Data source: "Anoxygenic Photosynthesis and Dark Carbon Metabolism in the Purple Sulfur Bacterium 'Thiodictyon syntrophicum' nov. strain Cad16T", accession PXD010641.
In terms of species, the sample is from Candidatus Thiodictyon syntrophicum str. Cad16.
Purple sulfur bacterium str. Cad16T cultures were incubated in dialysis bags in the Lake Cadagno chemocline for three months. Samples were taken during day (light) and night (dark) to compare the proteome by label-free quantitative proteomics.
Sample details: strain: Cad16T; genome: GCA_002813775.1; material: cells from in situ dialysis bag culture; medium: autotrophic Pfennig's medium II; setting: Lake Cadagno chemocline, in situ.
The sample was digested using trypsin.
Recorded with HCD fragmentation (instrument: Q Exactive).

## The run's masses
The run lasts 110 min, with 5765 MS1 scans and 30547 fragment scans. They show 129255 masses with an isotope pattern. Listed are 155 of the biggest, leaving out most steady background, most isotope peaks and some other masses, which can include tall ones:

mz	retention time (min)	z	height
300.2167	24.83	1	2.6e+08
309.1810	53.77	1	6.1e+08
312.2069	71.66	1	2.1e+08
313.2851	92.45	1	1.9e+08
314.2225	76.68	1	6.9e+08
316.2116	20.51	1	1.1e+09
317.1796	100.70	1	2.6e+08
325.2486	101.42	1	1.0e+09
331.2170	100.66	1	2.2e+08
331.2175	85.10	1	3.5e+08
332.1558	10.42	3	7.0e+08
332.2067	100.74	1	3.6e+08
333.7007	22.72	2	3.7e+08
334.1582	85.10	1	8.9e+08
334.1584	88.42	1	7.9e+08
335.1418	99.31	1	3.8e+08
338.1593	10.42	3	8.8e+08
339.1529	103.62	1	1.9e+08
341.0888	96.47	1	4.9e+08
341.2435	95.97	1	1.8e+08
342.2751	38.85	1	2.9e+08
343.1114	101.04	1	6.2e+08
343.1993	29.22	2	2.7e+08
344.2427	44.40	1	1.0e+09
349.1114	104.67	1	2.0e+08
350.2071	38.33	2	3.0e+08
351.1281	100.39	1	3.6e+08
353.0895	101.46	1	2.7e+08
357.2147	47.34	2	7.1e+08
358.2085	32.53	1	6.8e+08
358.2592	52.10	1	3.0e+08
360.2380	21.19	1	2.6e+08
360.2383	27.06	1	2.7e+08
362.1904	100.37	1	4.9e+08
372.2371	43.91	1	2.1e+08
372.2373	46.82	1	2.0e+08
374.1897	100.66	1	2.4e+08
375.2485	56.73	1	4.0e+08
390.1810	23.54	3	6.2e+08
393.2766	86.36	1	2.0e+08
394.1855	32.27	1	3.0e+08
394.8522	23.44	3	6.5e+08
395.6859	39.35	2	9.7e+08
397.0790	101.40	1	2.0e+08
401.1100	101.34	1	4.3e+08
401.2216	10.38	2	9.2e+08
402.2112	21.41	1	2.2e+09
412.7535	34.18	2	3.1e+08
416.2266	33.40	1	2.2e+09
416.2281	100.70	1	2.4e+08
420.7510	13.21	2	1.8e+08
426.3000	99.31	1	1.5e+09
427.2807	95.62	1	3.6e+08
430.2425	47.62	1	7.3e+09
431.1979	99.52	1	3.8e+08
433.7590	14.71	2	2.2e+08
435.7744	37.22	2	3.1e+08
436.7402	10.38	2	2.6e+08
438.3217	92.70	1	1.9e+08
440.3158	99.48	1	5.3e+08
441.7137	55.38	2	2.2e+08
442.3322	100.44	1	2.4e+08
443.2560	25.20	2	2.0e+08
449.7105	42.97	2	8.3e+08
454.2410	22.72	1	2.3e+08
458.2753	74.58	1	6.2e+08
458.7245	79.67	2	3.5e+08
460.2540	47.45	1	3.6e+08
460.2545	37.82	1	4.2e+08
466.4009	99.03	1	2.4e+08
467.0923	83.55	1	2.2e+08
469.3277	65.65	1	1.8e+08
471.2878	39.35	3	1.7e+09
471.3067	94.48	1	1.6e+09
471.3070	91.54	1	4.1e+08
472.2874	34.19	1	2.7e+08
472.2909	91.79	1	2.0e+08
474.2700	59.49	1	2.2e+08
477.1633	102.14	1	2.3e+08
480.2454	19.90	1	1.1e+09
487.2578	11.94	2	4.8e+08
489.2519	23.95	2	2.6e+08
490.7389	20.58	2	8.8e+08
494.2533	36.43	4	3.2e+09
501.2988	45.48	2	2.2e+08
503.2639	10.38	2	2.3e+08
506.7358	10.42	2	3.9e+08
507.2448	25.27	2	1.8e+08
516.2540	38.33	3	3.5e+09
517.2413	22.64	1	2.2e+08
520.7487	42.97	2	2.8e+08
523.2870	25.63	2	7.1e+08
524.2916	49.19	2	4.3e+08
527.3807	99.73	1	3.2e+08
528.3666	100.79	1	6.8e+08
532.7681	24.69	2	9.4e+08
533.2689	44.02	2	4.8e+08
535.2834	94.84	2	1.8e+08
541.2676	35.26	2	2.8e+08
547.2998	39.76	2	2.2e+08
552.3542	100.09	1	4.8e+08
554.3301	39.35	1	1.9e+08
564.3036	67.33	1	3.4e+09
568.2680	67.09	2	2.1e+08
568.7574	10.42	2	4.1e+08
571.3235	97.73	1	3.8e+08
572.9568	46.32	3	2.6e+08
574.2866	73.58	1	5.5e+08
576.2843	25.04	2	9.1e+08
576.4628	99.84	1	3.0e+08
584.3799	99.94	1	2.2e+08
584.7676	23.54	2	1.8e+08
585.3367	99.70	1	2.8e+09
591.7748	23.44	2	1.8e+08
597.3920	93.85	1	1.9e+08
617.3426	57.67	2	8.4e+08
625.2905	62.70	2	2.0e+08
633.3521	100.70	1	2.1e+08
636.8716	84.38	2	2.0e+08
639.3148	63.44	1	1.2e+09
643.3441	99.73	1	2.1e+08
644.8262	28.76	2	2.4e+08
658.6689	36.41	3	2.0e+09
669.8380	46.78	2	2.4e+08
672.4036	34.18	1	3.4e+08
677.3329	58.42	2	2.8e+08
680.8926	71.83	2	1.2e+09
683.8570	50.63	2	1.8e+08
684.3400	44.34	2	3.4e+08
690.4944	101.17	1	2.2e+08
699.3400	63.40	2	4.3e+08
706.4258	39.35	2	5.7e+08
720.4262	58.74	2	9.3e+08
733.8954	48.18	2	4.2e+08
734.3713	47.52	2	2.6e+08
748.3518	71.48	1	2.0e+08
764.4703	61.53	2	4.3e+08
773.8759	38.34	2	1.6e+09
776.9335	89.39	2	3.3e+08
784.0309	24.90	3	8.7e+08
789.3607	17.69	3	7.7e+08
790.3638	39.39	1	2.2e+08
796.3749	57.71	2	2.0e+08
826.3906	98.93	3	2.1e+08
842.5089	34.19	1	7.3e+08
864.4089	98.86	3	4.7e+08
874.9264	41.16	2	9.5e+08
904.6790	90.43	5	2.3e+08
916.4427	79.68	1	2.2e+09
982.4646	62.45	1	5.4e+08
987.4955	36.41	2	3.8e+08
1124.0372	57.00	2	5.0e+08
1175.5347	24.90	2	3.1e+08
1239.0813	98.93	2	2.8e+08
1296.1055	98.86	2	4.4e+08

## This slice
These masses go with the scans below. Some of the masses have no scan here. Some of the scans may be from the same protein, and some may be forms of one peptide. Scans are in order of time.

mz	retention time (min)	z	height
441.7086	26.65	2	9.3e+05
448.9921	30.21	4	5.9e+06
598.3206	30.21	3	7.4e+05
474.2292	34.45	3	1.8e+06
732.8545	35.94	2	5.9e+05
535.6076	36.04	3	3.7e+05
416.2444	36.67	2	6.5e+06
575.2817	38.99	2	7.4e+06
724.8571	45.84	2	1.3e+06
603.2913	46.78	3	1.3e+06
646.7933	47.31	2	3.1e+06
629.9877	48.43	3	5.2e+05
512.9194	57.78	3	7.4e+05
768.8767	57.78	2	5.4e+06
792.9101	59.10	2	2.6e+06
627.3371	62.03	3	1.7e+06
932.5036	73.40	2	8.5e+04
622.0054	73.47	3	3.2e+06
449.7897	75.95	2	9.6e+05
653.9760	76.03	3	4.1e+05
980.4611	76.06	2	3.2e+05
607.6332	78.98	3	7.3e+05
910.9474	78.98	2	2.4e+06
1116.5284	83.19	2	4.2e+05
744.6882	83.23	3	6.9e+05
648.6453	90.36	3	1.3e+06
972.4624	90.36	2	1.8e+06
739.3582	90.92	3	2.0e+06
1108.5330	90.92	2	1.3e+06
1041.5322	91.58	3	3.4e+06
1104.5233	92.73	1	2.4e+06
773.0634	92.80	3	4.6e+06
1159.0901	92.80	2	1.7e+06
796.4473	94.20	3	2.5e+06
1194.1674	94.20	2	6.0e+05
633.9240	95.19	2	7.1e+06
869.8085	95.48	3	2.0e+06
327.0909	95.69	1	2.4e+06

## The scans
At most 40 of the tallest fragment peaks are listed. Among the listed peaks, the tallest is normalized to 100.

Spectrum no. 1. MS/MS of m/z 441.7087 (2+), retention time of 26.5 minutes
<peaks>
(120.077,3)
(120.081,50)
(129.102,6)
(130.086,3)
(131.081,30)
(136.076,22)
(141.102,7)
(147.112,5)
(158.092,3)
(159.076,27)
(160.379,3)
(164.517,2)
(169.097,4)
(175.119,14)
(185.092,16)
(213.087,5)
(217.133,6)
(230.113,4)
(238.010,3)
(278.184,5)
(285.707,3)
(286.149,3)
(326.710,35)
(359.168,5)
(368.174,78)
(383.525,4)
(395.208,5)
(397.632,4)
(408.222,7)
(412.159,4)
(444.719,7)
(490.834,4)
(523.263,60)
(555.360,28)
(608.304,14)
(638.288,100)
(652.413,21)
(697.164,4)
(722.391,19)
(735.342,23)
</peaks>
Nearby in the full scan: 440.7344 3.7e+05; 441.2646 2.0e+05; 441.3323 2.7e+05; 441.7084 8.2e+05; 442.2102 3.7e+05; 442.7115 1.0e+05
Fragment ions: y1 +R (175.12); y4 +GYQ (523.26); y5 +D (638.29); y6 +P (735.34); y6(2+) (368.17); y1-NH3 (158.09); y2-NH3 (286.15); y6-H2O(2+) (359.17); a2 (217.13); internal PD-CO (185.09); internal PD (213.09); imm(F) (120.08); imm(Y) (136.08)
Best candidate: FPDGYQR
Estimated probability: 0.80
Close rivals: other (confidence 0.20)
Protein: Trigger factor (tig, A0A2K8UC42, Candidatus Thiodictyon), if the peptide is right

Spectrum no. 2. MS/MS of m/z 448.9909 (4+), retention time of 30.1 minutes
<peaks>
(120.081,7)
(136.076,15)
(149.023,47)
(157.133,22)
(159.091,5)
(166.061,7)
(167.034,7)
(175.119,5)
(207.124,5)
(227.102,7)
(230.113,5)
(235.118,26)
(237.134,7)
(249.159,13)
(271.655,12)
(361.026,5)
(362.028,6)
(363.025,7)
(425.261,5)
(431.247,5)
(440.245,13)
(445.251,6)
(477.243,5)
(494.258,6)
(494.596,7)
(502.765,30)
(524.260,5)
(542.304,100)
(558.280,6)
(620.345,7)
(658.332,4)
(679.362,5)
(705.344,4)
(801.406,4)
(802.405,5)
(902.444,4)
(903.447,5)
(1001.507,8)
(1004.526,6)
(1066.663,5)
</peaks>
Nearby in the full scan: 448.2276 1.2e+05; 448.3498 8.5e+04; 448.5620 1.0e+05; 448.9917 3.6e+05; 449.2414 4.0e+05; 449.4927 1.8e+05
Fragment ions: y1 +R (175.12); y4 +AAQ (445.25); y5 +P (542.30); y5(2+) (271.66); y6 +H (679.36); y9 +PEV (1004.53); y9(2+) (502.77); y13(3+) (494.26); y10-H2O(2+) (558.28); b16-NH3(2+) (801.41); a2 (157.13); internal PH-CO (207.12); internal EP (227.10); internal PH (235.12); internal VH (237.13); internal PHIE (477.24); y13(3+) iso1 (494.60)
Best candidate: LAGAPHIEPEVHPAAQR
Estimated probability: 0.90
Protein: Trigger factor (tig, A0A2K8UC42, Candidatus Thiodictyon)

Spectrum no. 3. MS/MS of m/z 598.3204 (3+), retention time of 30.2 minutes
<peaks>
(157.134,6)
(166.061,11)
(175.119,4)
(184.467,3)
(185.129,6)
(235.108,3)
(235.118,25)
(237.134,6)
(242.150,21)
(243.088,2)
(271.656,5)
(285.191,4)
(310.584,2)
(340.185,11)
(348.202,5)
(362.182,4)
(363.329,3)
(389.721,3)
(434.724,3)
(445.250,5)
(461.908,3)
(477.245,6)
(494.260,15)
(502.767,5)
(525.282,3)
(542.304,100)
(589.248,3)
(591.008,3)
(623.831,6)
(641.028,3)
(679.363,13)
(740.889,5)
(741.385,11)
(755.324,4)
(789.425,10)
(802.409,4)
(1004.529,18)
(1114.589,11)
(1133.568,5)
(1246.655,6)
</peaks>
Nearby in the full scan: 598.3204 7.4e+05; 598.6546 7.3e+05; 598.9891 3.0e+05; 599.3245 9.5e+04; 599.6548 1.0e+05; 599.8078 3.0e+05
Same neutral mass as scan 2, at another charge and at about the same time. The peaks in common include scan 2's y1, y4, y5, y5(2+), y6, y9 and y9(2+).
Fragment ions: y1 +R (175.12); y4 +AAQ (445.25); y5 +P (542.30); y5(2+) (271.66); y6 +H (679.36); y6(2+) (340.19); y7(2+) +V (389.72); y9 +PE (1004.53); y9(2+) (502.77); y10 +E (1133.57); y11 +I (1246.66); y11(2+) (623.83); y13(2+) +PH (740.89); b2 +LA (185.13); b3 +G (242.15); b8 (789.43); b11 +PEV (1114.59); y5-NH3 (525.28); a2 (157.13); internal PH (235.12); internal VH (237.13); internal PHI (348.20); internal PHIE (477.25)
Best candidate: LAGAPHIEPEVHPAAQR
Estimated probability: 0.99
Protein: Trigger factor (tig, A0A2K8UC42, Candidatus Thiodictyon)

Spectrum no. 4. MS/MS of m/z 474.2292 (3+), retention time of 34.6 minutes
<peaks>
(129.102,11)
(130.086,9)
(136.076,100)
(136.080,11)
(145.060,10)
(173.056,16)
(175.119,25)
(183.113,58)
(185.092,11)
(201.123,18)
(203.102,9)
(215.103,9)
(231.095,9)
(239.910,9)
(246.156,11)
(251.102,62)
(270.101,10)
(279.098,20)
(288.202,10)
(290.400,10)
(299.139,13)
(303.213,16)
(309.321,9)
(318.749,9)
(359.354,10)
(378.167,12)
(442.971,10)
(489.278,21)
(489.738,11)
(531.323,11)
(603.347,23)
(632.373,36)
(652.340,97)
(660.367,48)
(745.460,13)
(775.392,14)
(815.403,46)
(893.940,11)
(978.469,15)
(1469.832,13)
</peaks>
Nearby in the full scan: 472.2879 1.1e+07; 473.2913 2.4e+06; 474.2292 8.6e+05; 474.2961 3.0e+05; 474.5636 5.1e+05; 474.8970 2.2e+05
Fragment ions: y2 +RK (303.21); y4 +AD (489.28); y5 +Y (652.34); y6 +Y (815.40); y7 +Y (978.47); y7(2+) (489.74); y1-H2O (129.10); y1-NH3 (130.09); a2 (201.12); internal VDY (378.17); imm(Y) (136.08)
Best candidate: EVVDYYYADRK
Estimated probability: 0.95
Protein: Trigger factor (tig, A0A2K8UC42, Candidatus Thiodictyon)

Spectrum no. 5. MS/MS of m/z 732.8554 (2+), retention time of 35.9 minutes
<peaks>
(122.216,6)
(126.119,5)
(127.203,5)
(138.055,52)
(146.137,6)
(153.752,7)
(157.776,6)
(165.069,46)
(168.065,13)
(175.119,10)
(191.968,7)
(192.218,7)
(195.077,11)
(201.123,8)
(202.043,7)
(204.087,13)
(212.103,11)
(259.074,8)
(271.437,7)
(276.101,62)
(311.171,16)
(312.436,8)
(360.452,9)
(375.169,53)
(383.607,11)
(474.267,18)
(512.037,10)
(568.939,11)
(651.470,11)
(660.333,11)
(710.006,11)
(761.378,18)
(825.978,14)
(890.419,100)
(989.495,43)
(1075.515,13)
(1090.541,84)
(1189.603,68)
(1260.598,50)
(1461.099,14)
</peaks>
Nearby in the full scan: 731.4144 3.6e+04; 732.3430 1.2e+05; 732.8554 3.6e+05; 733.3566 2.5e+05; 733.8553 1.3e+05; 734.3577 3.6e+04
Fragment ions: y1 +R (175.12); y4 +GLE (474.27); y6 +GE (660.33); y7 +T (761.38); y8 +E (890.42); y9 +V (989.50); y10 +T (1090.54); y11 +V (1189.60); b2 +M[Oxidation]Q (276.10); b3 +V (375.17); b2-CH4SO (212.10); b2-NH3 (259.07); b3-CH4SO (311.17); internal VT (201.12)
Best candidate: M[Oxidation]QVTVETGEGLER
Estimated probability: 0.99
Protein: Trigger factor (tig, A0A2K8UC42, Candidatus Thiodictyon)

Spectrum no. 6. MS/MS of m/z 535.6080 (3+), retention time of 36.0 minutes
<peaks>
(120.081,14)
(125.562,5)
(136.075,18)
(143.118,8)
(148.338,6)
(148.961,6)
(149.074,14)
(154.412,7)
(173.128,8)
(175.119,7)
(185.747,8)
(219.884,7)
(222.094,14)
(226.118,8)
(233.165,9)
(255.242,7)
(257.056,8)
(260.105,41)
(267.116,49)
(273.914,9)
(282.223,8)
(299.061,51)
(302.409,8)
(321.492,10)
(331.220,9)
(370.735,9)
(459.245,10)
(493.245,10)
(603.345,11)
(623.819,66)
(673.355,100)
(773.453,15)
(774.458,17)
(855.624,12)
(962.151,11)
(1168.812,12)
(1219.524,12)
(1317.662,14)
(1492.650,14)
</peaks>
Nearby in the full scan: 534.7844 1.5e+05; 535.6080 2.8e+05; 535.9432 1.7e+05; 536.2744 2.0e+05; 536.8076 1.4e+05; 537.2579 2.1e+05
Fragment ions: y1 +R (175.12); y2 +R (331.22); y8(2+) (459.25); y11(2+) +TVE (623.82); y12(2+) +V (673.36); b2 +MQ (260.11)
Best candidate: MQVTVETGEGLERR
Estimated probability: 0.90
Protein: Trigger factor (tig, A0A2K8UC42, Candidatus Thiodictyon)

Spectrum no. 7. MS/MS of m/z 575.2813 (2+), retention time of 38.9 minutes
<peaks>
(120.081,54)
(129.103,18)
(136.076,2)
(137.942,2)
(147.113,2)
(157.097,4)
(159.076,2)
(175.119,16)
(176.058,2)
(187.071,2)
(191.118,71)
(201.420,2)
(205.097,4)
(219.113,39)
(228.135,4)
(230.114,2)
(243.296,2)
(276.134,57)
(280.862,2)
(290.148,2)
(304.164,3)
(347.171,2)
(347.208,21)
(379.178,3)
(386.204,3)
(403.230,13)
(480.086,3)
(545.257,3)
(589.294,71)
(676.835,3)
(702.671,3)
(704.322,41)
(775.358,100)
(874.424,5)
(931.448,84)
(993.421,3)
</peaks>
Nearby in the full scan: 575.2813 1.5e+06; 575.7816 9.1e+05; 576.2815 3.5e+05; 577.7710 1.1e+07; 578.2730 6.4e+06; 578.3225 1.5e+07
Fragment ions: y1 +R (175.12); y2 +E (304.16); y3 +V (403.23); y5 +GE (589.29); y6 +D (704.32); y7 +A (775.36); y8 +V (874.42); y9 +G (931.45); b2 +AF (219.11); b3 +G (276.13); y3-NH3 (386.20); y7-H2O(2+) (379.18); a2 (191.12); internal GV-CO (129.10); internal GV (157.10); internal AD-CO (159.08); internal AD (187.07); internal FG (205.10); internal GVA (228.14); imm(F) (120.08)
Best candidate: AFGVADGEVER
Estimated probability: 0.99
Protein: Trigger factor (tig, A0A2K8UC42, Candidatus Thiodictyon)

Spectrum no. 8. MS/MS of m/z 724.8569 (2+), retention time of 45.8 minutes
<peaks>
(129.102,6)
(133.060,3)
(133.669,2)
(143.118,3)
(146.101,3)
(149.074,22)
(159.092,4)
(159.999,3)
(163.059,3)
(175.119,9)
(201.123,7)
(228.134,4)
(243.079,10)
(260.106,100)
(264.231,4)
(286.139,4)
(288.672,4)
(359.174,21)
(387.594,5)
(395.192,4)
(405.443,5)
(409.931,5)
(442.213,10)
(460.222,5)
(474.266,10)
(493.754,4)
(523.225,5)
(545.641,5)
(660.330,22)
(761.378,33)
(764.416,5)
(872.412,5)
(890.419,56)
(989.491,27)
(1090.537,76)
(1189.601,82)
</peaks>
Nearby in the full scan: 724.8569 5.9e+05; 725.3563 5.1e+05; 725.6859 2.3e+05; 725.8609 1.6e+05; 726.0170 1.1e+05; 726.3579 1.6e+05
Against scan 5, this peptide measures about 16.00 Da lighter. The peaks in common include that scan's y1, y4, y6, y7, y8, y9, y10 and y11. Shifted by that mass: that scan's b2 to 260.11, b3 to 359.17.
Fragment ions: y1 +R (175.12); y4 +GLE (474.27); y6 +GE (660.33); y7 +T (761.38); y8 +E (890.42); y9 +V (989.49); y10 +T (1090.54); y11 +V (1189.60); b2 +MQ (260.11); b3 +V (359.17); b4 +T (460.22); y8-H2O (872.41); b2-NH3 (243.08); b4-H2O (442.21); internal VT (201.12); internal QV (228.13)
Best candidate: MQVTVETGEGLER
Estimated probability: 0.99
Protein: Trigger factor (tig, A0A2K8UC42, Candidatus Thiodictyon)

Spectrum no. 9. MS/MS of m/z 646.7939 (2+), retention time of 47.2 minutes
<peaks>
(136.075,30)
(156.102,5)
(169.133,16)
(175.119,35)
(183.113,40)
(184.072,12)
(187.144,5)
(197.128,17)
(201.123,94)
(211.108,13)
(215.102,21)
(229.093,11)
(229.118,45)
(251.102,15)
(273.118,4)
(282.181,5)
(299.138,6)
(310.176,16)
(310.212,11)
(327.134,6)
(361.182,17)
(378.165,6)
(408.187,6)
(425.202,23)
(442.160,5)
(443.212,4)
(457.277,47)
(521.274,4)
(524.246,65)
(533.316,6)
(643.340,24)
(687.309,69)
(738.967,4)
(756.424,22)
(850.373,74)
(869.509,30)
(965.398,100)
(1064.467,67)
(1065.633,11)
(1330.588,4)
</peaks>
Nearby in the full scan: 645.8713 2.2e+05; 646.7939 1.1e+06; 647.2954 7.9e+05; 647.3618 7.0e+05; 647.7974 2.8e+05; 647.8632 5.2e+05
Compared with scan 4, the neutral mass is about 128.09 Da lighter. Shifted by that mass: that scan's y2 to 175.12 (y1 here), y4 to 361.18 (y3 here), y5 to 524.25 (y4 here), y6 to 687.31 (y5 here), y7 to 850.37 (y6 here).
Fragment ions: y1 +R (175.12); y3 +AD (361.18); y4 +Y (524.25); y5 +Y (687.31); y6 +Y (850.37); y7 +D (965.40); y8 +V (1064.47); b2 +EV (229.12); b4 +VD (443.21); y2-NH3 (273.12); b2-H2O (211.11); b3-H2O (310.18); b4-H2O (425.20); a2 (201.12); internal VD (215.10); internal YY-CO (299.14); internal YY (327.13); internal VDY (378.17); internal DYY (442.16); imm(Y) (136.08)
Best candidate: EVVDYYYADR
Estimated probability: 0.99
Protein: Trigger factor (tig, A0A2K8UC42, Candidatus Thiodictyon)
Further peaks fit a co-eluting peptide: NNPVLIGEPGVGK, 2+, precursor 647.36. Ions: b2 (229.09); y5 (457.28); y7 (643.34); y8 (756.42); y9 (869.51); y11 (1065.63)

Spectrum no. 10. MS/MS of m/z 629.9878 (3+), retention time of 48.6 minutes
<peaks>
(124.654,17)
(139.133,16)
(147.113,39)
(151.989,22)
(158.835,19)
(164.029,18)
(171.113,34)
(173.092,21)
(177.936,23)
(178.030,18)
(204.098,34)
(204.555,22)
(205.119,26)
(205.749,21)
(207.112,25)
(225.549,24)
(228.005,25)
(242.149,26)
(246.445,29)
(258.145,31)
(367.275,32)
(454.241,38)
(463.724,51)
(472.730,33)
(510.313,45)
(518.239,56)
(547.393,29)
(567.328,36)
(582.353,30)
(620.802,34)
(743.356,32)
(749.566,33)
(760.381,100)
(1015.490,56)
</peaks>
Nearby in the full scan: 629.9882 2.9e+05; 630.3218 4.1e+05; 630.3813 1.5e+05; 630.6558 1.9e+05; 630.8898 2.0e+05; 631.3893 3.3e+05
Fragment ions: y1 +K (147.11); y6 (760.38); b4 (518.24); b8(2+) (472.73); b9 +A (1015.49); y2-H2O (258.15); y6-NH3 (743.36); y11-NH3(2+) (620.80); b4-CH4SO (454.24); b5-CH4SO (567.33); b8-H2O(2+) (463.72)
Best candidate: M[Oxidation]RVDLPSEAIQEQVEK
Estimated probability: 0.90
Protein: Trigger factor (tig, A0A2K8UC42, Candidatus Thiodictyon)

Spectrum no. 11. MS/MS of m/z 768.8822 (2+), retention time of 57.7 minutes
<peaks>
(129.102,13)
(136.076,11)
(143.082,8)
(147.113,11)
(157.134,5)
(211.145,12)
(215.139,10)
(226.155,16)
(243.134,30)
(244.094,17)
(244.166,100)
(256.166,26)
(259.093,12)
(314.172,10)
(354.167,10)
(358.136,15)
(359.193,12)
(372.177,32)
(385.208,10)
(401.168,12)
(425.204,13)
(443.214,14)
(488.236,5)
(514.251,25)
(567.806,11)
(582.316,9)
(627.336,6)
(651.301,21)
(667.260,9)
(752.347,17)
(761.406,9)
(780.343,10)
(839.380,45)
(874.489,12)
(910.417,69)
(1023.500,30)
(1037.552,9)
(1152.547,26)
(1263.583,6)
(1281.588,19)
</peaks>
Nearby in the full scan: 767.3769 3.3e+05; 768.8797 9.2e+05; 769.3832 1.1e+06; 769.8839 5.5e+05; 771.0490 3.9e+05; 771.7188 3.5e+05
Fragment ions: y1 +K (147.11); y2 +P (244.17); y3 +D (359.19); y4 +E (488.24); y5 +Y (651.30); y6 +T (752.35); y7 +S (839.38); y8 +A (910.42); y9 +L (1023.50); y10 +E (1152.55); y11 +E (1281.59); b2 +AA (143.08); b3 +I (256.17); b4 +E (385.21); b5 +E (514.25); b6 +L (627.34); y1-H2O (129.10); y2-H2O (226.16); y11-H2O (1263.58); internal IE-CO (215.14); internal IE (243.13); internal EE (259.09); internal AIE (314.17); internal IEE-H2O (354.17); internal IEE (372.18); internal AIEE (443.21); imm(Y) (136.08)
Best candidate: AAIEELASTYEDPK
Estimated probability: 0.90
Protein: Trigger factor (tig, A0A2K8UC42, Candidatus Thiodictyon)

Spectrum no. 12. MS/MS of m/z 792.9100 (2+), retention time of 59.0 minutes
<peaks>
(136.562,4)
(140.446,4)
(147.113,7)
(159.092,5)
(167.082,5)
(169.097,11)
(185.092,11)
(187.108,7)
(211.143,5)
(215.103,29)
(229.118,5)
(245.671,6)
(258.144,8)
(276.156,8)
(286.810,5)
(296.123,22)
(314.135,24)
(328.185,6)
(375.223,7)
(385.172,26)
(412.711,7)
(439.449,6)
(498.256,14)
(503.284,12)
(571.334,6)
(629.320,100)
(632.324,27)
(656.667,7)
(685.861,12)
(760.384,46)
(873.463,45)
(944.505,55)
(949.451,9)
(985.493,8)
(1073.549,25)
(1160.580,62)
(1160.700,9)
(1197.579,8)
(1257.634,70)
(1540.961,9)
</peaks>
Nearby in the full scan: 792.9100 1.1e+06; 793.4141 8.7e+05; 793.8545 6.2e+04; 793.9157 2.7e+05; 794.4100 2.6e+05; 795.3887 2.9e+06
Relative to scan 10, this peptide measures about 303.14 Da lighter. Recurring here: that scan's y1 and y6. Moved by the same mass: scan 10's b4 to 215.10 (b2 here).
Fragment ions: y1 +K (147.11); y2 +E (276.16); y3 +V (375.22); y4 +Q (503.28); y5 +E (632.32); y6 +Q (760.38); y7 +I (873.46); y8 +A (944.51); y9 +E (1073.55); y10 +S (1160.58); y11 +P (1257.63); y11(2+) (629.32); y12(2+) +L (685.86); b2 +VD (215.10); b3 +L (328.19); y2-H2O (258.14); a2 (187.11); internal PS-H2O (167.08); internal PS (185.09); internal LP (211.14); internal DL (229.12); internal PSE-H2O (296.12); internal PSE (314.14); internal PSEA (385.17); internal PSEAI (498.26)
Best candidate: VDLPSEAIQEQVEK
Estimated probability: 0.99
Protein: Trigger factor (tig, A0A2K8UC42, Candidatus Thiodictyon)

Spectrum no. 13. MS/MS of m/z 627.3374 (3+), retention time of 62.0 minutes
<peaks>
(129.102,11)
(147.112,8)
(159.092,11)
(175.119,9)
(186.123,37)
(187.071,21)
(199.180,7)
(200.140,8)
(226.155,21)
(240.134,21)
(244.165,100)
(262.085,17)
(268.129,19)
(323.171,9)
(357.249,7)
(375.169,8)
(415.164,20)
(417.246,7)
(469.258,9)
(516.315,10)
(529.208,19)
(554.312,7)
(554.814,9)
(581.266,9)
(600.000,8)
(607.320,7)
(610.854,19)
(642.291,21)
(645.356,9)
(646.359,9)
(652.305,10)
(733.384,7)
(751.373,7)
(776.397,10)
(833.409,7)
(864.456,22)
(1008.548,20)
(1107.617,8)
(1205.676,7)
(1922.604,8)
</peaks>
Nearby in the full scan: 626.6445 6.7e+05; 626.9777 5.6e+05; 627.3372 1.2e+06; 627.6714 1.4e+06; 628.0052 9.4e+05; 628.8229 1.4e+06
Fragment ions: y1 +K (147.11); y2 +P (244.17); y3 +I (357.25); y8(2+) (469.26); y9 +A (1008.55); y10 +V (1107.62); y10(2+) (554.31); y11(2+) +L (610.85); b2 +EG (187.07); y1-H2O (129.10); y2-H2O (226.16); b3-H2O (268.13); b4-H2O (415.16); b5-H2O (529.21); b6-H2O (642.29); internal M[Oxidation]N (262.09); internal M[Oxidation]NL (375.17); y10(2+) iso1 (554.81)
Best candidate: EGVM[Oxidation]NLLVASHQVEIPK
Estimated probability: 0.99
Protein: Trigger factor (tig, A0A2K8UC42, Candidatus Thiodictyon)
Further peaks fit a co-eluting peptide: NVETHVHDAVMEVIER, 3+, precursor 626.64. Ions: y1 (175.12); y3 (417.25); y4 (516.32); b5 (581.27); y5 (645.36); y6 (776.40)

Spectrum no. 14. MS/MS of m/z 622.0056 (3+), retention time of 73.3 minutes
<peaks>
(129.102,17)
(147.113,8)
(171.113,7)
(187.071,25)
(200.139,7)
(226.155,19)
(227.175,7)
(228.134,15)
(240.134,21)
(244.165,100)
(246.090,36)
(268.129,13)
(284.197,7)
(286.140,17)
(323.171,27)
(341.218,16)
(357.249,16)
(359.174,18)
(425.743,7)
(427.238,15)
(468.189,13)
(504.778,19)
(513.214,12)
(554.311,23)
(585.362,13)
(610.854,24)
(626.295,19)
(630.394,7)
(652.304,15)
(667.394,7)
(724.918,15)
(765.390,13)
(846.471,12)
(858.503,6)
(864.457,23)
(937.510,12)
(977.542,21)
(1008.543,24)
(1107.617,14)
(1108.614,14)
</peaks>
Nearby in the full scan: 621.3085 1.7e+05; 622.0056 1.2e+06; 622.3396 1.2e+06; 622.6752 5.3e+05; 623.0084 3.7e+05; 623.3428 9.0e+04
Relative to scan 13, the neutral mass is about 16.00 Da lighter. Recurring here: scan 13's b2, y1, y2, y3, y9, y10, y10(2+) and y11(2+).
Fragment ions: y1 +K (147.11); y2 +P (244.17); y3 +I (357.25); y5 +VE (585.36); y7(2+) +HQ (425.74); y8 +S (937.51); y9 +A (1008.54); y9(2+) (504.78); y10 +V (1107.62); y10(2+) (554.31); y11(2+) +L (610.85); y12(2+) +L (667.39); b2 +EG (187.07); b3 +V (286.14); y1-H2O (129.10); y2-H2O (226.16); b3-H2O (268.13); b5-H2O (513.21); b6-H2O (626.30); internal VA (171.11); internal NL-CO (200.14); internal LL (227.18); internal NL (228.13); internal MN (246.09); internal LVA (284.20); internal NLL (341.22); internal MNL (359.17); y10 iso1 (1108.61)
Best candidate: EGVMNLLVASHQVEIPK
Estimated probability: 0.99
Protein: Trigger factor (tig, A0A2K8UC42, Candidatus Thiodictyon)

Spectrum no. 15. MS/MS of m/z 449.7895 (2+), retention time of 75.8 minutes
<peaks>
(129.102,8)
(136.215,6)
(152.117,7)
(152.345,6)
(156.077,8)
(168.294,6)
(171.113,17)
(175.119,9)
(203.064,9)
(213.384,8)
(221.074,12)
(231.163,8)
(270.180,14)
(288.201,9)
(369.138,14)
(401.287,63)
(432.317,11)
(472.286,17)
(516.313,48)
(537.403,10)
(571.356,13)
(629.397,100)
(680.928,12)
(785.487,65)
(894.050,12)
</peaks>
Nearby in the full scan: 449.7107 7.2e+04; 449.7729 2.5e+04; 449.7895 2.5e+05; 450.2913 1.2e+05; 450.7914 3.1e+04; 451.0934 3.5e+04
Fragment ions: y1 +R (175.12); y2 +L (288.20); y3 +I (401.29); y4 +D (516.31); y5 +I (629.40); y7 +GV (785.49); b2 +LG (171.11); b3 +V (270.18)
Best candidate: LGVIDILR
Estimated probability: 0.99
Protein: 3-phosphoshikimate 1-carboxyvinyltransferase (aroA, A0A2K8U3Q0, Candidatus Thiodictyon)

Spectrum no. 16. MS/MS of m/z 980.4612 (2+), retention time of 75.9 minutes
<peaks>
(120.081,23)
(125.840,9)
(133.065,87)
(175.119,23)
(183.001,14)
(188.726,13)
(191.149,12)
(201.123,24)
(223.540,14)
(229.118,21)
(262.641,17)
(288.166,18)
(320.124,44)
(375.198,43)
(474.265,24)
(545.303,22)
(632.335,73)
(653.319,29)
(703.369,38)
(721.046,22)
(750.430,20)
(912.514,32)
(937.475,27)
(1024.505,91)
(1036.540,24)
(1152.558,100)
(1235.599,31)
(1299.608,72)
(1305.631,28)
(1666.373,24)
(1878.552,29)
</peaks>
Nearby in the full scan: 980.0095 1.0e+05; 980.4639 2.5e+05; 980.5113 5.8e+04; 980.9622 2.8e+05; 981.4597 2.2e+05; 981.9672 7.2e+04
Fragment ions: y1 +R (175.12); y3 +AE (375.20); y4 +V (474.27); y5 +A (545.30); y6 +S (632.34); y7 +A (703.37); y9 +SF (937.48); y10 +S (1024.51); y11 +Q (1152.56); y12 +M[Oxidation] (1299.61); b2 +EV (229.12); y12-CH4SO (1235.60); a2 (201.12); internal FGD (320.12); imm(F) (120.08)
Best candidate: EVFGDLM[Oxidation]QSSFASAVAER
Estimated probability: 0.99
Protein: Trigger factor (tig, A0A2K8UC42, Candidatus Thiodictyon)

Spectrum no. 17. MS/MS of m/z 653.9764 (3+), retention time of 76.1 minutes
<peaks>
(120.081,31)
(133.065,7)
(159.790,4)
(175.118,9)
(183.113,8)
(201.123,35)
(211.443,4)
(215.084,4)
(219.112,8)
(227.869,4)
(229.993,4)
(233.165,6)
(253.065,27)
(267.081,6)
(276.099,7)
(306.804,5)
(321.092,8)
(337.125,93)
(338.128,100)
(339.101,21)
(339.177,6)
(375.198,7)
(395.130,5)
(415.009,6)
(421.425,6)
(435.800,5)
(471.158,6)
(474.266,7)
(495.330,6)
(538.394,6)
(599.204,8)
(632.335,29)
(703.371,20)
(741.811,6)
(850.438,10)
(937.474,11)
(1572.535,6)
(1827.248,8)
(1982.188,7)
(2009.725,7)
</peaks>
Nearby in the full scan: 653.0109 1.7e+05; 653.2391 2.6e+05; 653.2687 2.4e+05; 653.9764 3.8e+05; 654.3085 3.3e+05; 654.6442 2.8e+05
Same neutral mass as scan 16, in a different charge state and at about the same time. The peaks in common include scan 16's y1, y3, y4, y6, y7 and y9.
Fragment ions: y1 +R (175.12); y3 +AE (375.20); y4 +V (474.27); y6 +SA (632.34); y7 +A (703.37); y8 +F (850.44); y9 +S (937.47); a2 (201.12); imm(F) (120.08)
Best candidate: EVFGDLM[Oxidation]QSSFASAVAER
Estimated probability: 0.90
Protein: Trigger factor (tig, A0A2K8UC42, Candidatus Thiodictyon)

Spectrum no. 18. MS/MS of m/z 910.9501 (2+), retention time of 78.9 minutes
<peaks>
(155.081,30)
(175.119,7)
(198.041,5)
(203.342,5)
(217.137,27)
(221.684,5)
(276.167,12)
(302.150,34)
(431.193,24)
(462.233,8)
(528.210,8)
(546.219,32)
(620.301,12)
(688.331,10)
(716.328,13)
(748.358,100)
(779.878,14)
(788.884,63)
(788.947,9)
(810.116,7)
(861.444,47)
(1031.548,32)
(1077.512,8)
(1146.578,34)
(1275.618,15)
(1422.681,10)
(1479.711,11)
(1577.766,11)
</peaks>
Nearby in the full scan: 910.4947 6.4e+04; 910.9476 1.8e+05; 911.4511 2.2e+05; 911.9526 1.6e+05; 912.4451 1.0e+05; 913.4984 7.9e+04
Fragment ions: y1 +R (175.12); y2 +T (276.17); y4 +GE (462.23); y6 +GT (620.30); y8 +GA (748.36); y9 +I (861.44); y11 +GL (1031.55); y12 +D (1146.58); y13 +E (1275.62); y14 +F (1422.68); y15 +G (1479.71); y16(2+) +P (788.88); y16-H2O(2+) (779.88); a2 (217.14); internal PG (155.08); internal PGF (302.15); internal PGFE (431.19); internal PGFED (546.22)
Best candidate: MLPGFEDGLIGAGTGETR
Estimated probability: 0.99
Protein: Trigger factor (tig, A0A2K8UC42, Candidatus Thiodictyon)

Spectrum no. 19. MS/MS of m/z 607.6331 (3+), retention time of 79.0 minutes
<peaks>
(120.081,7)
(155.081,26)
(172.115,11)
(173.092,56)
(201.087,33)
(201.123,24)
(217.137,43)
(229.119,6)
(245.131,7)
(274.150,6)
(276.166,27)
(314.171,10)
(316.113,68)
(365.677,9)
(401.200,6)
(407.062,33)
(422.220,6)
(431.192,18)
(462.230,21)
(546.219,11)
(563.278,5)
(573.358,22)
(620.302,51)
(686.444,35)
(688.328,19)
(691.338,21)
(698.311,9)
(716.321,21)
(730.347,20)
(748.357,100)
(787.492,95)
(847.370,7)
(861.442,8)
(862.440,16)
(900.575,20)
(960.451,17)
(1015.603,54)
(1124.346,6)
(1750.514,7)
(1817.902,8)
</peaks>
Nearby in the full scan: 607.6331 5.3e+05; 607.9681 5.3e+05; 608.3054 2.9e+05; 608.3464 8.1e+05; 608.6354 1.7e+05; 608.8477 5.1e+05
The same neutral mass as scan 18, in a different charge state and at about the same time. The peaks in common include that scan's y2, y4, y6, y8 and y9.
Fragment ions: y2 +TR (276.17); y4 +GE (462.23); y5 +T (563.28); y6 +G (620.30); y7 +A (691.34); y8 +G (748.36); y9 +I (861.44); b2 +ML (245.13); b8 (847.37); b9 +L (960.45); y8-H2O (730.35); y8-H2O(2+) (365.68); y9-H2O(2+) (422.22); a2 (217.14); internal PGFE (431.19); internal PGFED (546.22); imm(F) (120.08)
Best candidate: MLPGFEDGLIGAGTGETR
Estimated probability: 0.99
Protein: Trigger factor (tig, A0A2K8UC42, Candidatus Thiodictyon)
Further peaks fit a co-eluting peptide: AEDITLAEILK, 2+, precursor 608.35. Ions: b2 (201.09); b3 (316.11); y5 (573.36); y6 (686.44); y7 (787.49); y8 (900.58); y9 (1015.60)

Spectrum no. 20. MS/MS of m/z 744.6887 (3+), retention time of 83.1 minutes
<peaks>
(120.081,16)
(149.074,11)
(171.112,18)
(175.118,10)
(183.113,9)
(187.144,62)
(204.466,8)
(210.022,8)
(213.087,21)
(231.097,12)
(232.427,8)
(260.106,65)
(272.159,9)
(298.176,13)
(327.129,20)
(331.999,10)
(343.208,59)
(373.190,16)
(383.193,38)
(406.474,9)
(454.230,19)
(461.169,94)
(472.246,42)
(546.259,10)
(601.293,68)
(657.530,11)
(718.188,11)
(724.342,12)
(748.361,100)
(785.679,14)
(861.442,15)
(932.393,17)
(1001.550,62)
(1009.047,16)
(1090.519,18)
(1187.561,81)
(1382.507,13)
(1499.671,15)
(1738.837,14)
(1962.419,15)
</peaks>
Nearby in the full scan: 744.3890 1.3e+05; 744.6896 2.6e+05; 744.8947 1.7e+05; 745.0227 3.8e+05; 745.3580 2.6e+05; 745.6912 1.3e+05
Fragment ions: y1 +R (175.12); y3 +PA (343.21); y5 +EE (601.29); y6 +F (748.36); y7 +L (861.44); y9 +DN (1090.52); y10 +P (1187.56); b2 +ET (231.10); b5 +IGA (472.25); b9 (932.39); b2-H2O (213.09); b4-H2O (383.19); b5-H2O (454.23); internal IG (171.11); internal TIG (272.16); internal PDN (327.13); internal PTM[Oxidation]D (461.17); imm(F) (120.08)
Best candidate: ETIGAPTM[Oxidation]DLPDNLFEEPAR
Estimated probability: 0.99
Protein: Trigger factor (tig, A0A2K8UC42, Candidatus Thiodictyon)

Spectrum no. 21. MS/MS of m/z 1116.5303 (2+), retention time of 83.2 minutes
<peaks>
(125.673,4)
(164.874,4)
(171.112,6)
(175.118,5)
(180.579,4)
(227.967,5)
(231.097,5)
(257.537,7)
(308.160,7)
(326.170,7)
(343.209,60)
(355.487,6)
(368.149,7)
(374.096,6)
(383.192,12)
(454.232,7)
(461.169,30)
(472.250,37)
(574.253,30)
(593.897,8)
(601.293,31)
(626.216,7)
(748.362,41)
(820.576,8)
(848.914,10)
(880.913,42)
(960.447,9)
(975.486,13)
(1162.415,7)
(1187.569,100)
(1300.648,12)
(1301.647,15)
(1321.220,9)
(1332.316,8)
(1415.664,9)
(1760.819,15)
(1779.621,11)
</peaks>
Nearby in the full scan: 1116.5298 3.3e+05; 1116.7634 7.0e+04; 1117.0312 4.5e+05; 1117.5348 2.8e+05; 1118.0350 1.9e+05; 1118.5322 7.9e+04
The same neutral mass as scan 20, in a different charge state and at about the same time. Shared peaks include that scan's b2, y1, y3, y5, y6 and y10.
Fragment ions: y1 +R (175.12); y3 +PA (343.21); y4 +E (472.25); y5 +E (601.29); y6 +F (748.36); y8 +NL (975.49); y10 +PD (1187.57); y11 +L (1300.65); y12 +D (1415.66); y15(2+) +PTM[Oxidation] (880.91); b2 +ET (231.10); b16 (1760.82); y15-CH4SO(2+) (848.91); b3-H2O (326.17); b4-H2O (383.19); b5-H2O (454.23); internal IG (171.11); internal PTM[Oxidation]D (461.17); internal PTM[Oxidation]DL (574.25); y11 iso1 (1301.65)
Best candidate: ETIGAPTM[Oxidation]DLPDNLFEEPAR
Estimated probability: 0.99
Protein: Trigger factor (tig, A0A2K8UC42, Candidatus Thiodictyon)

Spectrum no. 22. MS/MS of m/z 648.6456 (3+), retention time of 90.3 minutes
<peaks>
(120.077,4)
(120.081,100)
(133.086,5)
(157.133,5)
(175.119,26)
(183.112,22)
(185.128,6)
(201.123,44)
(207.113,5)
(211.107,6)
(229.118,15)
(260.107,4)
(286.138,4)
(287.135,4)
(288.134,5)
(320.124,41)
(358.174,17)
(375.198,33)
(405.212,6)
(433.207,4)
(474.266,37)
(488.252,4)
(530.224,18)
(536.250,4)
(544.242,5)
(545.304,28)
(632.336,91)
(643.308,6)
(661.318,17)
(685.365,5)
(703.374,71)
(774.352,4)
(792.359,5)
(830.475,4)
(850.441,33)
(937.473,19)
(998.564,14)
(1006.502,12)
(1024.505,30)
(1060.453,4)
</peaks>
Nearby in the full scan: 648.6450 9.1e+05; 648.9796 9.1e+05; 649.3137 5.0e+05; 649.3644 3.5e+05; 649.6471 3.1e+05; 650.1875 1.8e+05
Compared with scan 17, the neutral mass is about 15.99 Da lighter. Recurring here: that scan's y1, y3, y4, y6, y7, y8 and y9.
Fragment ions: y1 +R (175.12); y3 +AE (375.20); y4 +V (474.27); y5 +A (545.30); y6 +S (632.34); y7 +A (703.37); y8 +F (850.44); y9 +S (937.47); y10 +S (1024.51); b2 +EV (229.12); b4 +FG (433.21); b6 +DL (661.32); b7 +M (792.36); y2-NH3 (287.14); y7-H2O (685.37); y10-H2O (1006.50); b2-H2O (211.11); b3-H2O (358.17); b5-H2O (530.22); b6-H2O (643.31); b7-H2O (774.35); a2 (201.12); a4 (405.21); internal MQ (260.11); internal GDL (286.14); internal FGD (320.12); imm(F) (120.08)
Best candidate: EVFGDLMQSSFASAVAER
Estimated probability: 0.99
Protein: Trigger factor (tig, A0A2K8UC42, Candidatus Thiodictyon)

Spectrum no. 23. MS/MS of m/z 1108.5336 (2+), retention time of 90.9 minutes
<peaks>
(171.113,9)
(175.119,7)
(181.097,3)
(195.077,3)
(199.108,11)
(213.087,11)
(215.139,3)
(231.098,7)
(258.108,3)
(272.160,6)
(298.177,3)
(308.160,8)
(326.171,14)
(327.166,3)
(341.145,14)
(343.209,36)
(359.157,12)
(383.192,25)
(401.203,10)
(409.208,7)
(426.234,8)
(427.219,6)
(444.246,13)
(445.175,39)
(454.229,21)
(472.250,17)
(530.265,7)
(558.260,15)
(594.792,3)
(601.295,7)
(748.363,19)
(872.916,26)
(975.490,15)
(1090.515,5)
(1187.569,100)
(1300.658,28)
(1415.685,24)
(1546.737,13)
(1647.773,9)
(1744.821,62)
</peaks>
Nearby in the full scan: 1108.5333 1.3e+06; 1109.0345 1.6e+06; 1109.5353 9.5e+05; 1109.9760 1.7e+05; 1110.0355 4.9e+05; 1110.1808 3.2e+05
Against scan 20, this peptide measures about 15.99 Da lighter. Shared peaks include scan 20's b2, y1, y3, y5, y6, y9 and y10.
Fragment ions: y1 +R (175.12); y3 +PA (343.21); y4 +E (472.25); y5 +E (601.30); y6 +F (748.36); y8 +NL (975.49); y9 +D (1090.52); y10 +P (1187.57); y11 +L (1300.66); y12 +D (1415.69); y14 +TM (1647.77); y15(2+) +P (872.92); b2 +ET (231.10); b4 +IG (401.20); b16 (1744.82); b2-H2O (213.09); b3-H2O (326.17); b4-H2O (383.19); b5-H2O (454.23); internal IG (171.11); internal PT-H2O (181.10); internal PT (199.11); internal TI (215.14); internal TIG (272.16); internal GAPT (327.17); internal PTMD (445.18); internal PTMDL (558.26)
Best candidate: ETIGAPTMDLPDNLFEEPAR
Estimated probability: 0.99
Protein: Trigger factor (tig, A0A2K8UC42, Candidatus Thiodictyon)

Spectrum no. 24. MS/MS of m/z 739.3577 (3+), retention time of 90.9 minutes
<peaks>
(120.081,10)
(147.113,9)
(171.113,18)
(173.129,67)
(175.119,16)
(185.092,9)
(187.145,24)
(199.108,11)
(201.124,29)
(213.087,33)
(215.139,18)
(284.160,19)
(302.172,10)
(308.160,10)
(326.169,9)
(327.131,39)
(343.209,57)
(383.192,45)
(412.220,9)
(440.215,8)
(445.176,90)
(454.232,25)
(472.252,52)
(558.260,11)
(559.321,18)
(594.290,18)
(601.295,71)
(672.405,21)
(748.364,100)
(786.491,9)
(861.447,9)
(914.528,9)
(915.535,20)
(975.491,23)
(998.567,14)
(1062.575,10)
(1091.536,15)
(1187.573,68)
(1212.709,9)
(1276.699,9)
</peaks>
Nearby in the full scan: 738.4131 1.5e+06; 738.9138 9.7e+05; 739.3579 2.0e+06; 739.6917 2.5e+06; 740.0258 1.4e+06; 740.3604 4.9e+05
Same neutral mass as scan 23, in a different charge state and at about the same time. Shared peaks include scan 23's y1, y3, y4, y5, y6, y8 and y10.
Fragment ions: y1 +R (175.12); y3 +PA (343.21); y4 +E (472.25); y5 +E (601.30); y6 +F (748.36); y7 +L (861.45); y8 +N (975.49); y10 +PD (1187.57); y10(2+) (594.29); b2-H2O (213.09); b3-H2O (326.17); b4-H2O (383.19); b5-H2O (454.23); internal IG (171.11); internal TI-CO (187.15); internal PT (199.11); internal TI (215.14); internal PDN (327.13); internal LPDN (440.22); internal PTMD (445.18); internal PTMDL (558.26); imm(F) (120.08)
Best candidate: ETIGAPTMDLPDNLFEEPAR
Estimated probability: 0.90
Protein: Trigger factor (tig, A0A2K8UC42, Candidatus Thiodictyon)
Further peaks fit a co-eluting peptide: TVTLM[Oxidation]ELINNIAK, 2+, precursor 738.41. Ions: y1 (147.11); b2 (201.12); b3 (302.17); y5 (559.32); y6 (672.41); y8 (914.53)

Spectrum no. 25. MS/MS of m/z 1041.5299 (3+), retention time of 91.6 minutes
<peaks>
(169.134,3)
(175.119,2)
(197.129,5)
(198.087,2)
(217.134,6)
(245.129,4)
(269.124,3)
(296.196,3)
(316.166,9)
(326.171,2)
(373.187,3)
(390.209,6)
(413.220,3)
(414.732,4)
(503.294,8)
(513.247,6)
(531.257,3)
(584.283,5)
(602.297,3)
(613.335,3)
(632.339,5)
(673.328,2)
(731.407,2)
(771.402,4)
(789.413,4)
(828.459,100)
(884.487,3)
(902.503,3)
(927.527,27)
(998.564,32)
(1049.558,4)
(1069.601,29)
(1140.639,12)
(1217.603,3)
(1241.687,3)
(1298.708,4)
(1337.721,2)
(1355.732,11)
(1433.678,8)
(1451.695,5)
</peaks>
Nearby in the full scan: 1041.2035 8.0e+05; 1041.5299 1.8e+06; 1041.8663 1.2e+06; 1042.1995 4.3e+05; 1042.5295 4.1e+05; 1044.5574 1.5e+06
Fragment ions: y1 +R (175.12); y4 +GSA (390.21); y5 +I (503.29); y6 +E (632.34); y7 +V (731.41); y8 +P (828.46); y8(2+) (414.73); y9 +V (927.53); y10 +A (998.56); y11 +A (1069.60); y12 +A (1140.64); y13 +T (1241.69); y14 +G (1298.71); y15 +G (1355.73); b10 (1049.56); b14 (1451.70); y4-NH3 (373.19); y15-H2O (1337.72); b2-H2O (197.13); b3-H2O (296.20); b8-H2O (789.41); b9-H2O (902.50); b12-H2O (1217.60); b14-H2O (1433.68); internal PF-CO (217.13); internal PF (245.13); internal PFA (316.17); internal PVE (326.17); internal PFAGGT (531.26)
Best candidate: LTVSFTGTLEGESEPFAGGTAAAVPVEIGSAR isolated at M+1
Estimated probability: 0.90
Protein: Trigger factor (tig, A0A2K8UC42, Candidatus Thiodictyon)

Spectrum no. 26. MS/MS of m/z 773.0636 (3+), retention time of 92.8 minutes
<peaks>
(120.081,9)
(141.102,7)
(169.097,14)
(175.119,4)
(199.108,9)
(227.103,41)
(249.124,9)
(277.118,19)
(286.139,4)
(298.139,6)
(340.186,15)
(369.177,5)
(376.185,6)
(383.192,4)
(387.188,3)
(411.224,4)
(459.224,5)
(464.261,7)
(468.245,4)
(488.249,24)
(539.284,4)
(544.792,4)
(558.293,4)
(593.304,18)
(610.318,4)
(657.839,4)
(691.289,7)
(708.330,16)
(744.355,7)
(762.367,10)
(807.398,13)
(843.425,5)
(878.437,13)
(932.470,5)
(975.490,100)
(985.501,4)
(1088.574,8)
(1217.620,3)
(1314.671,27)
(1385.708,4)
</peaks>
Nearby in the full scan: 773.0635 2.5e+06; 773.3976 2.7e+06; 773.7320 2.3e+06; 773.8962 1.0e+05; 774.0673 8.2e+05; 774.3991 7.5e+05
Fragment ions: y1 +R (175.12); y4 +AFA (464.26); y5 +E (593.30); y6 +D (708.33); y7 +V (807.40); y8 +A (878.44); y9 +P (975.49); y9(2+) (488.25); y10 +L (1088.57); y10(2+) (544.79); y11 +E (1217.62); y12 +P (1314.67); y12(2+) (657.84); y13 +A (1385.71); b2 +FE (277.12); b3 +V (376.19); b7 (762.37); b9 +VA (932.47); b4-H2O (459.22); b5-H2O (558.29); b7-H2O (744.36); b8-H2O (843.43); b10-H2O (985.50); a2 (249.12); internal AP-CO (141.10); internal AP (169.10); internal PE-CO (199.11); internal PE (227.10); internal VDA (286.14); internal APE (298.14); internal PEL (340.19); internal AAPE (369.18); internal PAVD (383.19); internal TVDA (387.19); internal APEL (411.22); imm(F) (120.08)
Best candidate: FEVTVDAVAAPELPAVDEAFAR
Estimated probability: 0.99
Protein: Trigger factor (tig, A0A2K8UC42, Candidatus Thiodictyon)

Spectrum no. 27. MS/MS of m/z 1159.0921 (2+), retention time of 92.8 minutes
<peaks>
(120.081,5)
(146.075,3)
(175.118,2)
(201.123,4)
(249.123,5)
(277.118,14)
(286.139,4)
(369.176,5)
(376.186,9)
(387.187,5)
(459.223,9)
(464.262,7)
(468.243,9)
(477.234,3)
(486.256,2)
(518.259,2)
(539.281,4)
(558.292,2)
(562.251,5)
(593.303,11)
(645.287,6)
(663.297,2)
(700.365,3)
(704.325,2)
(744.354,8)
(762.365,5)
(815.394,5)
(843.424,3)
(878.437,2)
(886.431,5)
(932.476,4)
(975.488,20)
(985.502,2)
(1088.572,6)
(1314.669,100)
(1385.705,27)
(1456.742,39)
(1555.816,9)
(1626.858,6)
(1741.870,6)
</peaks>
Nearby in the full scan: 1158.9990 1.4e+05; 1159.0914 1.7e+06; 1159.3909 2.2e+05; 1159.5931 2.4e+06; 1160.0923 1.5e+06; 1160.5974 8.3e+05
Same neutral mass as scan 26, in a different charge state and at about the same time. The peaks in common include scan 26's y1, y4, y5, y8, y9, y10, y12 and y13.
Fragment ions: y1 +R (175.12); y4 +AFA (464.26); y5 +E (593.30); y8 +AVD (878.44); y9 +P (975.49); y10 +L (1088.57); y12 +PE (1314.67); y13 +A (1385.71); y14 +A (1456.74); y15 +V (1555.82); y16 +A (1626.86); y17 +D (1741.87); b2 +FE (277.12); b3 +V (376.19); b4 +T (477.23); b7 +VDA (762.37); b9 +VA (932.48); b4-H2O (459.22); b5-H2O (558.29); b7-H2O (744.35); b8-H2O (843.42); b10-H2O (985.50); a2 (249.12); internal VT (201.12); internal VDA (286.14); internal AAPE (369.18); internal TVDA (387.19); imm(F) (120.08)
Best candidate: FEVTVDAVAAPELPAVDEAFAR
Estimated probability: 0.99
Protein: Trigger factor (tig, A0A2K8UC42, Candidatus Thiodictyon)

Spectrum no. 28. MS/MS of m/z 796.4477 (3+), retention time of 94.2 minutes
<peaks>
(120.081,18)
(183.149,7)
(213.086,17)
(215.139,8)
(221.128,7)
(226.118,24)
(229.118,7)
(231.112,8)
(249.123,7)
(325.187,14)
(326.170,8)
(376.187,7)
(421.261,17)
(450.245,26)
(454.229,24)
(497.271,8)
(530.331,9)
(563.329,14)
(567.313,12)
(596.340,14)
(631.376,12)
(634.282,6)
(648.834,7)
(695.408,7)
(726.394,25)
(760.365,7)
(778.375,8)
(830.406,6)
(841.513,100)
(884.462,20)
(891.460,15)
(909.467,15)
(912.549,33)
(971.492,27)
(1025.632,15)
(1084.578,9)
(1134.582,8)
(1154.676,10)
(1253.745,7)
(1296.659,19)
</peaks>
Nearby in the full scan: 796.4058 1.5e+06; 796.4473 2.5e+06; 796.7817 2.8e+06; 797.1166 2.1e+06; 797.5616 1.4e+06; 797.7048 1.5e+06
Fragment ions: y5 (530.33); y6 +T (631.38); y8 +PL (841.51); y8(2+) (421.26); y9 +A (912.55); y10 +L (1025.63); y11 +E (1154.68); y12 +V (1253.75); b2 +FT (249.12); b8 (909.47); b10 +PQ (1134.58); b2-H2O (231.11); b7-H2O (778.38); b8-H2O (891.46); a2 (221.13); internal LT (215.14); internal PQ (226.12); internal EV (229.12); internal PQV (325.19); internal FEV (376.19); internal PQVE (454.23); internal PLTGQ (497.27); internal PQVEL (567.31); internal PLTGQV (596.34); imm(F) (120.08)
Best candidate: FTATFEVLPQVELAPLTGQVVK
Estimated probability: 0.90
Protein: Trigger factor (tig, A0A2K8UC42, Candidatus Thiodictyon)

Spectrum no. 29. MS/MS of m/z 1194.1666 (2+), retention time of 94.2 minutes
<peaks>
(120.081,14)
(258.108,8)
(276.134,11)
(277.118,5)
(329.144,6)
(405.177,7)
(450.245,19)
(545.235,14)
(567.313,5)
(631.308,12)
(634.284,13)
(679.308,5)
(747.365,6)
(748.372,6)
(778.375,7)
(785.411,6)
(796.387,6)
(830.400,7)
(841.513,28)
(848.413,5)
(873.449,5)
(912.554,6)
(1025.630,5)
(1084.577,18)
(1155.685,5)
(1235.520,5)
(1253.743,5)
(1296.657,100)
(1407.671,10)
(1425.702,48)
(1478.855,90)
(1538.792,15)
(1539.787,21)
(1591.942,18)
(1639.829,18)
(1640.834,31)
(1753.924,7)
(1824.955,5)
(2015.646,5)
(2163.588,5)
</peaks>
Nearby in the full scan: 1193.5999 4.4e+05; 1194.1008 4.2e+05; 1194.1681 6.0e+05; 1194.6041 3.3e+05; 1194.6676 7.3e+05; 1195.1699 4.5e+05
The same neutral mass as scan 28, at another charge and at about the same time. Recurring here: that scan's y8, y9, y10 and y12.
Fragment ions: y8 (841.51); y9 +A (912.55); y10 +L (1025.63); y12 +VE (1253.74); y14 +PQ (1478.86); y15 +L (1591.94); b7 (796.39); b6-H2O (679.31); b7-H2O (778.38); internal PQVEL (567.31); imm(F) (120.08)
Best candidate: FTATFEVLPQVELAPLTGQVVK
Estimated probability: 0.90
Protein: Trigger factor (tig, A0A2K8UC42, Candidatus Thiodictyon)

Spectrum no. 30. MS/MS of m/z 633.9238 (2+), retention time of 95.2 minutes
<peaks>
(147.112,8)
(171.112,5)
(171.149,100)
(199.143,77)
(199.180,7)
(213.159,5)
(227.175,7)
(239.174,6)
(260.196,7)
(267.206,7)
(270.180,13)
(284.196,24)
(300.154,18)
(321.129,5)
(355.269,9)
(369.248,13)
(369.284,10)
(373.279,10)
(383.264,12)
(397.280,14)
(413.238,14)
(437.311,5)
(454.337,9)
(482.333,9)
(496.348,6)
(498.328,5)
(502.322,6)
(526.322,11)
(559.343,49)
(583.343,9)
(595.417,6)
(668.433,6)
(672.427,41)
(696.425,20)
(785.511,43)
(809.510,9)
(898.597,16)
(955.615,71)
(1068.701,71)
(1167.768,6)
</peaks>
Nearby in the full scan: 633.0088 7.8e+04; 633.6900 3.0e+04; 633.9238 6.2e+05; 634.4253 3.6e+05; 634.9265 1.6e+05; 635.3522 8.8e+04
Fragment ions: y1 +K (147.11); y2 +I (260.20); y3 +L (373.28); y4 +E (502.32); y5 +G (559.34); y6 +I (672.43); y7 +L (785.51); y8 +L (898.60); y9 +G (955.62); y10 +L (1068.70); y11 +V (1167.77); b2 +VV (199.14); b4 +LG (369.25); b5 +L (482.33); b6 +L (595.42); y3-H2O (355.27); a2 (171.15); a5 (454.34); internal LG (171.11); internal LL-CO (199.18); internal VL (213.16); internal LL (227.18); internal VLG (270.18); internal LGL (284.20); internal IGE (300.15); internal VLGL (383.26); internal LGLL (397.28); internal LIGE (413.24)
Best candidate: VVLGLLIGELIK
Estimated probability: 0.99
Protein: Trigger factor (tig, A0A2K8UC42, Candidatus Thiodictyon)

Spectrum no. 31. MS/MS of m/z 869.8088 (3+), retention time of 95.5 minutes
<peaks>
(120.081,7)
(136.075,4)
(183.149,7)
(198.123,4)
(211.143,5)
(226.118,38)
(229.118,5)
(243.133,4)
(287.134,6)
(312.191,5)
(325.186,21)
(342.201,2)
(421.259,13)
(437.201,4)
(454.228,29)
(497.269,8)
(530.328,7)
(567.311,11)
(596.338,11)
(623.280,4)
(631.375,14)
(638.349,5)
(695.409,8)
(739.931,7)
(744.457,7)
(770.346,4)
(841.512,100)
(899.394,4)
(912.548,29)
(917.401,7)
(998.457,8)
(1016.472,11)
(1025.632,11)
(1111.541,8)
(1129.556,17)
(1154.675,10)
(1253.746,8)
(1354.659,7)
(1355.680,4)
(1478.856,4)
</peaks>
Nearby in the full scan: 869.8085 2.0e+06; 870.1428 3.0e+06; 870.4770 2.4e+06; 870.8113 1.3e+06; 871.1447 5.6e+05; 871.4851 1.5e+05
Against scan 28, the neutral mass is about 220.08 Da heavier. The peaks in common include that scan's y5, y6, y8, y8(2+), y9, y10, y11 and y12. Moved by the same mass: that scan's b8 to 1129.56 (b10 here), b10 to 1354.66 (b12 here).
Fragment ions: y5 (530.33); y6 +T (631.38); y7 +L (744.46); y8 +P (841.51); y8(2+) (421.26); y9 +A (912.55); y10 +L (1025.63); y11 +E (1154.68); y12 +V (1253.75); y14 +PQ (1478.86); y14(2+) (739.93); b8 (917.40); b9 +V (1016.47); b10 +L (1129.56); b12 +PQ (1354.66); b6-H2O (623.28); b7-H2O (770.35); b8-H2O (899.39); b9-H2O (998.46); b10-H2O (1111.54); internal LP-CO (183.15); internal PQ-CO (198.12); internal LP (211.14); internal PQ (226.12); internal EV (229.12); internal EL (243.13); internal TGQ (287.13); internal PLT (312.19); internal PQV (325.19); internal EVL (342.20); internal PQVE (454.23); internal PLTGQ (497.27); internal PQVEL (567.31); internal PLTGQV (596.34); internal PQVELA (638.35); imm(F) (120.08); imm(Y) (136.08)
Best candidate: YGFTATFEVLPQVELAPLTGQVVK
Estimated probability: 0.90
Protein: Trigger factor (tig, A0A2K8UC42, Candidatus Thiodictyon)

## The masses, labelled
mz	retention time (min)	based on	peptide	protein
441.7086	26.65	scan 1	FPDGYQR (uncertain)	tig, if the peptide is right
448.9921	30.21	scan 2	LAGAPHIEPEVHPAAQR	tig
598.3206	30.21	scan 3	LAGAPHIEPEVHPAAQR	tig
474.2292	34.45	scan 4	EVVDYYYADRK	tig
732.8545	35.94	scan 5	M[Oxidation]QVTVETGEGLER	tig
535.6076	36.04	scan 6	MQVTVETGEGLERR	tig
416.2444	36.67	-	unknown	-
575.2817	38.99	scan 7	AFGVADGEVER	tig
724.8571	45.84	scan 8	MQVTVETGEGLER	tig
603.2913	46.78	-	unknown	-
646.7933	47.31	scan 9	EVVDYYYADR	tig
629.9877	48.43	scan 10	M[Oxidation]RVDLPSEAIQEQVEK	tig
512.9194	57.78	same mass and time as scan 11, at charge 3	AAIEELASTYEDPK	tig
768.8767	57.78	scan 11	AAIEELASTYEDPK	tig
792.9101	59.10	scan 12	VDLPSEAIQEQVEK	tig
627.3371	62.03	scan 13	EGVM[Oxidation]NLLVASHQVEIPK	tig
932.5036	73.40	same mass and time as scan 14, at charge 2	EGVMNLLVASHQVEIPK	tig
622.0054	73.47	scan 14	EGVMNLLVASHQVEIPK	tig
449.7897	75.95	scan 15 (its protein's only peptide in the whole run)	LGVIDILR	aroA (rests on one peptide)
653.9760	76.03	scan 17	EVFGDLM[Oxidation]QSSFASAVAER	tig
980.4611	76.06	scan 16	EVFGDLM[Oxidation]QSSFASAVAER	tig
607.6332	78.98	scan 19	MLPGFEDGLIGAGTGETR	tig
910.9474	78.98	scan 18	MLPGFEDGLIGAGTGETR	tig
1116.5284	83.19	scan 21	ETIGAPTM[Oxidation]DLPDNLFEEPAR	tig
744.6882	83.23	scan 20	ETIGAPTM[Oxidation]DLPDNLFEEPAR	tig
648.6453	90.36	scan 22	EVFGDLMQSSFASAVAER	tig
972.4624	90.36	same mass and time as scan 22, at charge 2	EVFGDLMQSSFASAVAER	tig
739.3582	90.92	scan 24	ETIGAPTMDLPDNLFEEPAR	tig
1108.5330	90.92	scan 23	ETIGAPTMDLPDNLFEEPAR	tig
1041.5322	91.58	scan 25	LTVSFTGTLEGESEPFAGGTAAAVPVEIGSAR isolated at M+1	tig
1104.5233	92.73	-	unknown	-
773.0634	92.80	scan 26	FEVTVDAVAAPELPAVDEAFAR	tig
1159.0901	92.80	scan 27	FEVTVDAVAAPELPAVDEAFAR	tig
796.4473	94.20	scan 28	FTATFEVLPQVELAPLTGQVVK	tig
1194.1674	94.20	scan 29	FTATFEVLPQVELAPLTGQVVK	tig
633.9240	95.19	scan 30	VVLGLLIGELIK	tig
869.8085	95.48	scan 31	YGFTATFEVLPQVELAPLTGQVVK	tig
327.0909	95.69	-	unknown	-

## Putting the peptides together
- Scans 2, 3, 4, 5, 6, 7, 8, 9, 10, 11, 12, 13, 14, 16, 17, 18, 19, 20, 21, 22, 23, 24, 25, 26, 27, 28, 29, 30 and 31: 18 peptides of Trigger factor (tig, A0A2K8UC42, Candidatus Thiodictyon). These scans cover residues 1-30, 65-82, 86-126, 164-213, 235-267, 290-306, 322-341, 344-355 and 368-392 of its 437 residues. Scan 1 may belong here too.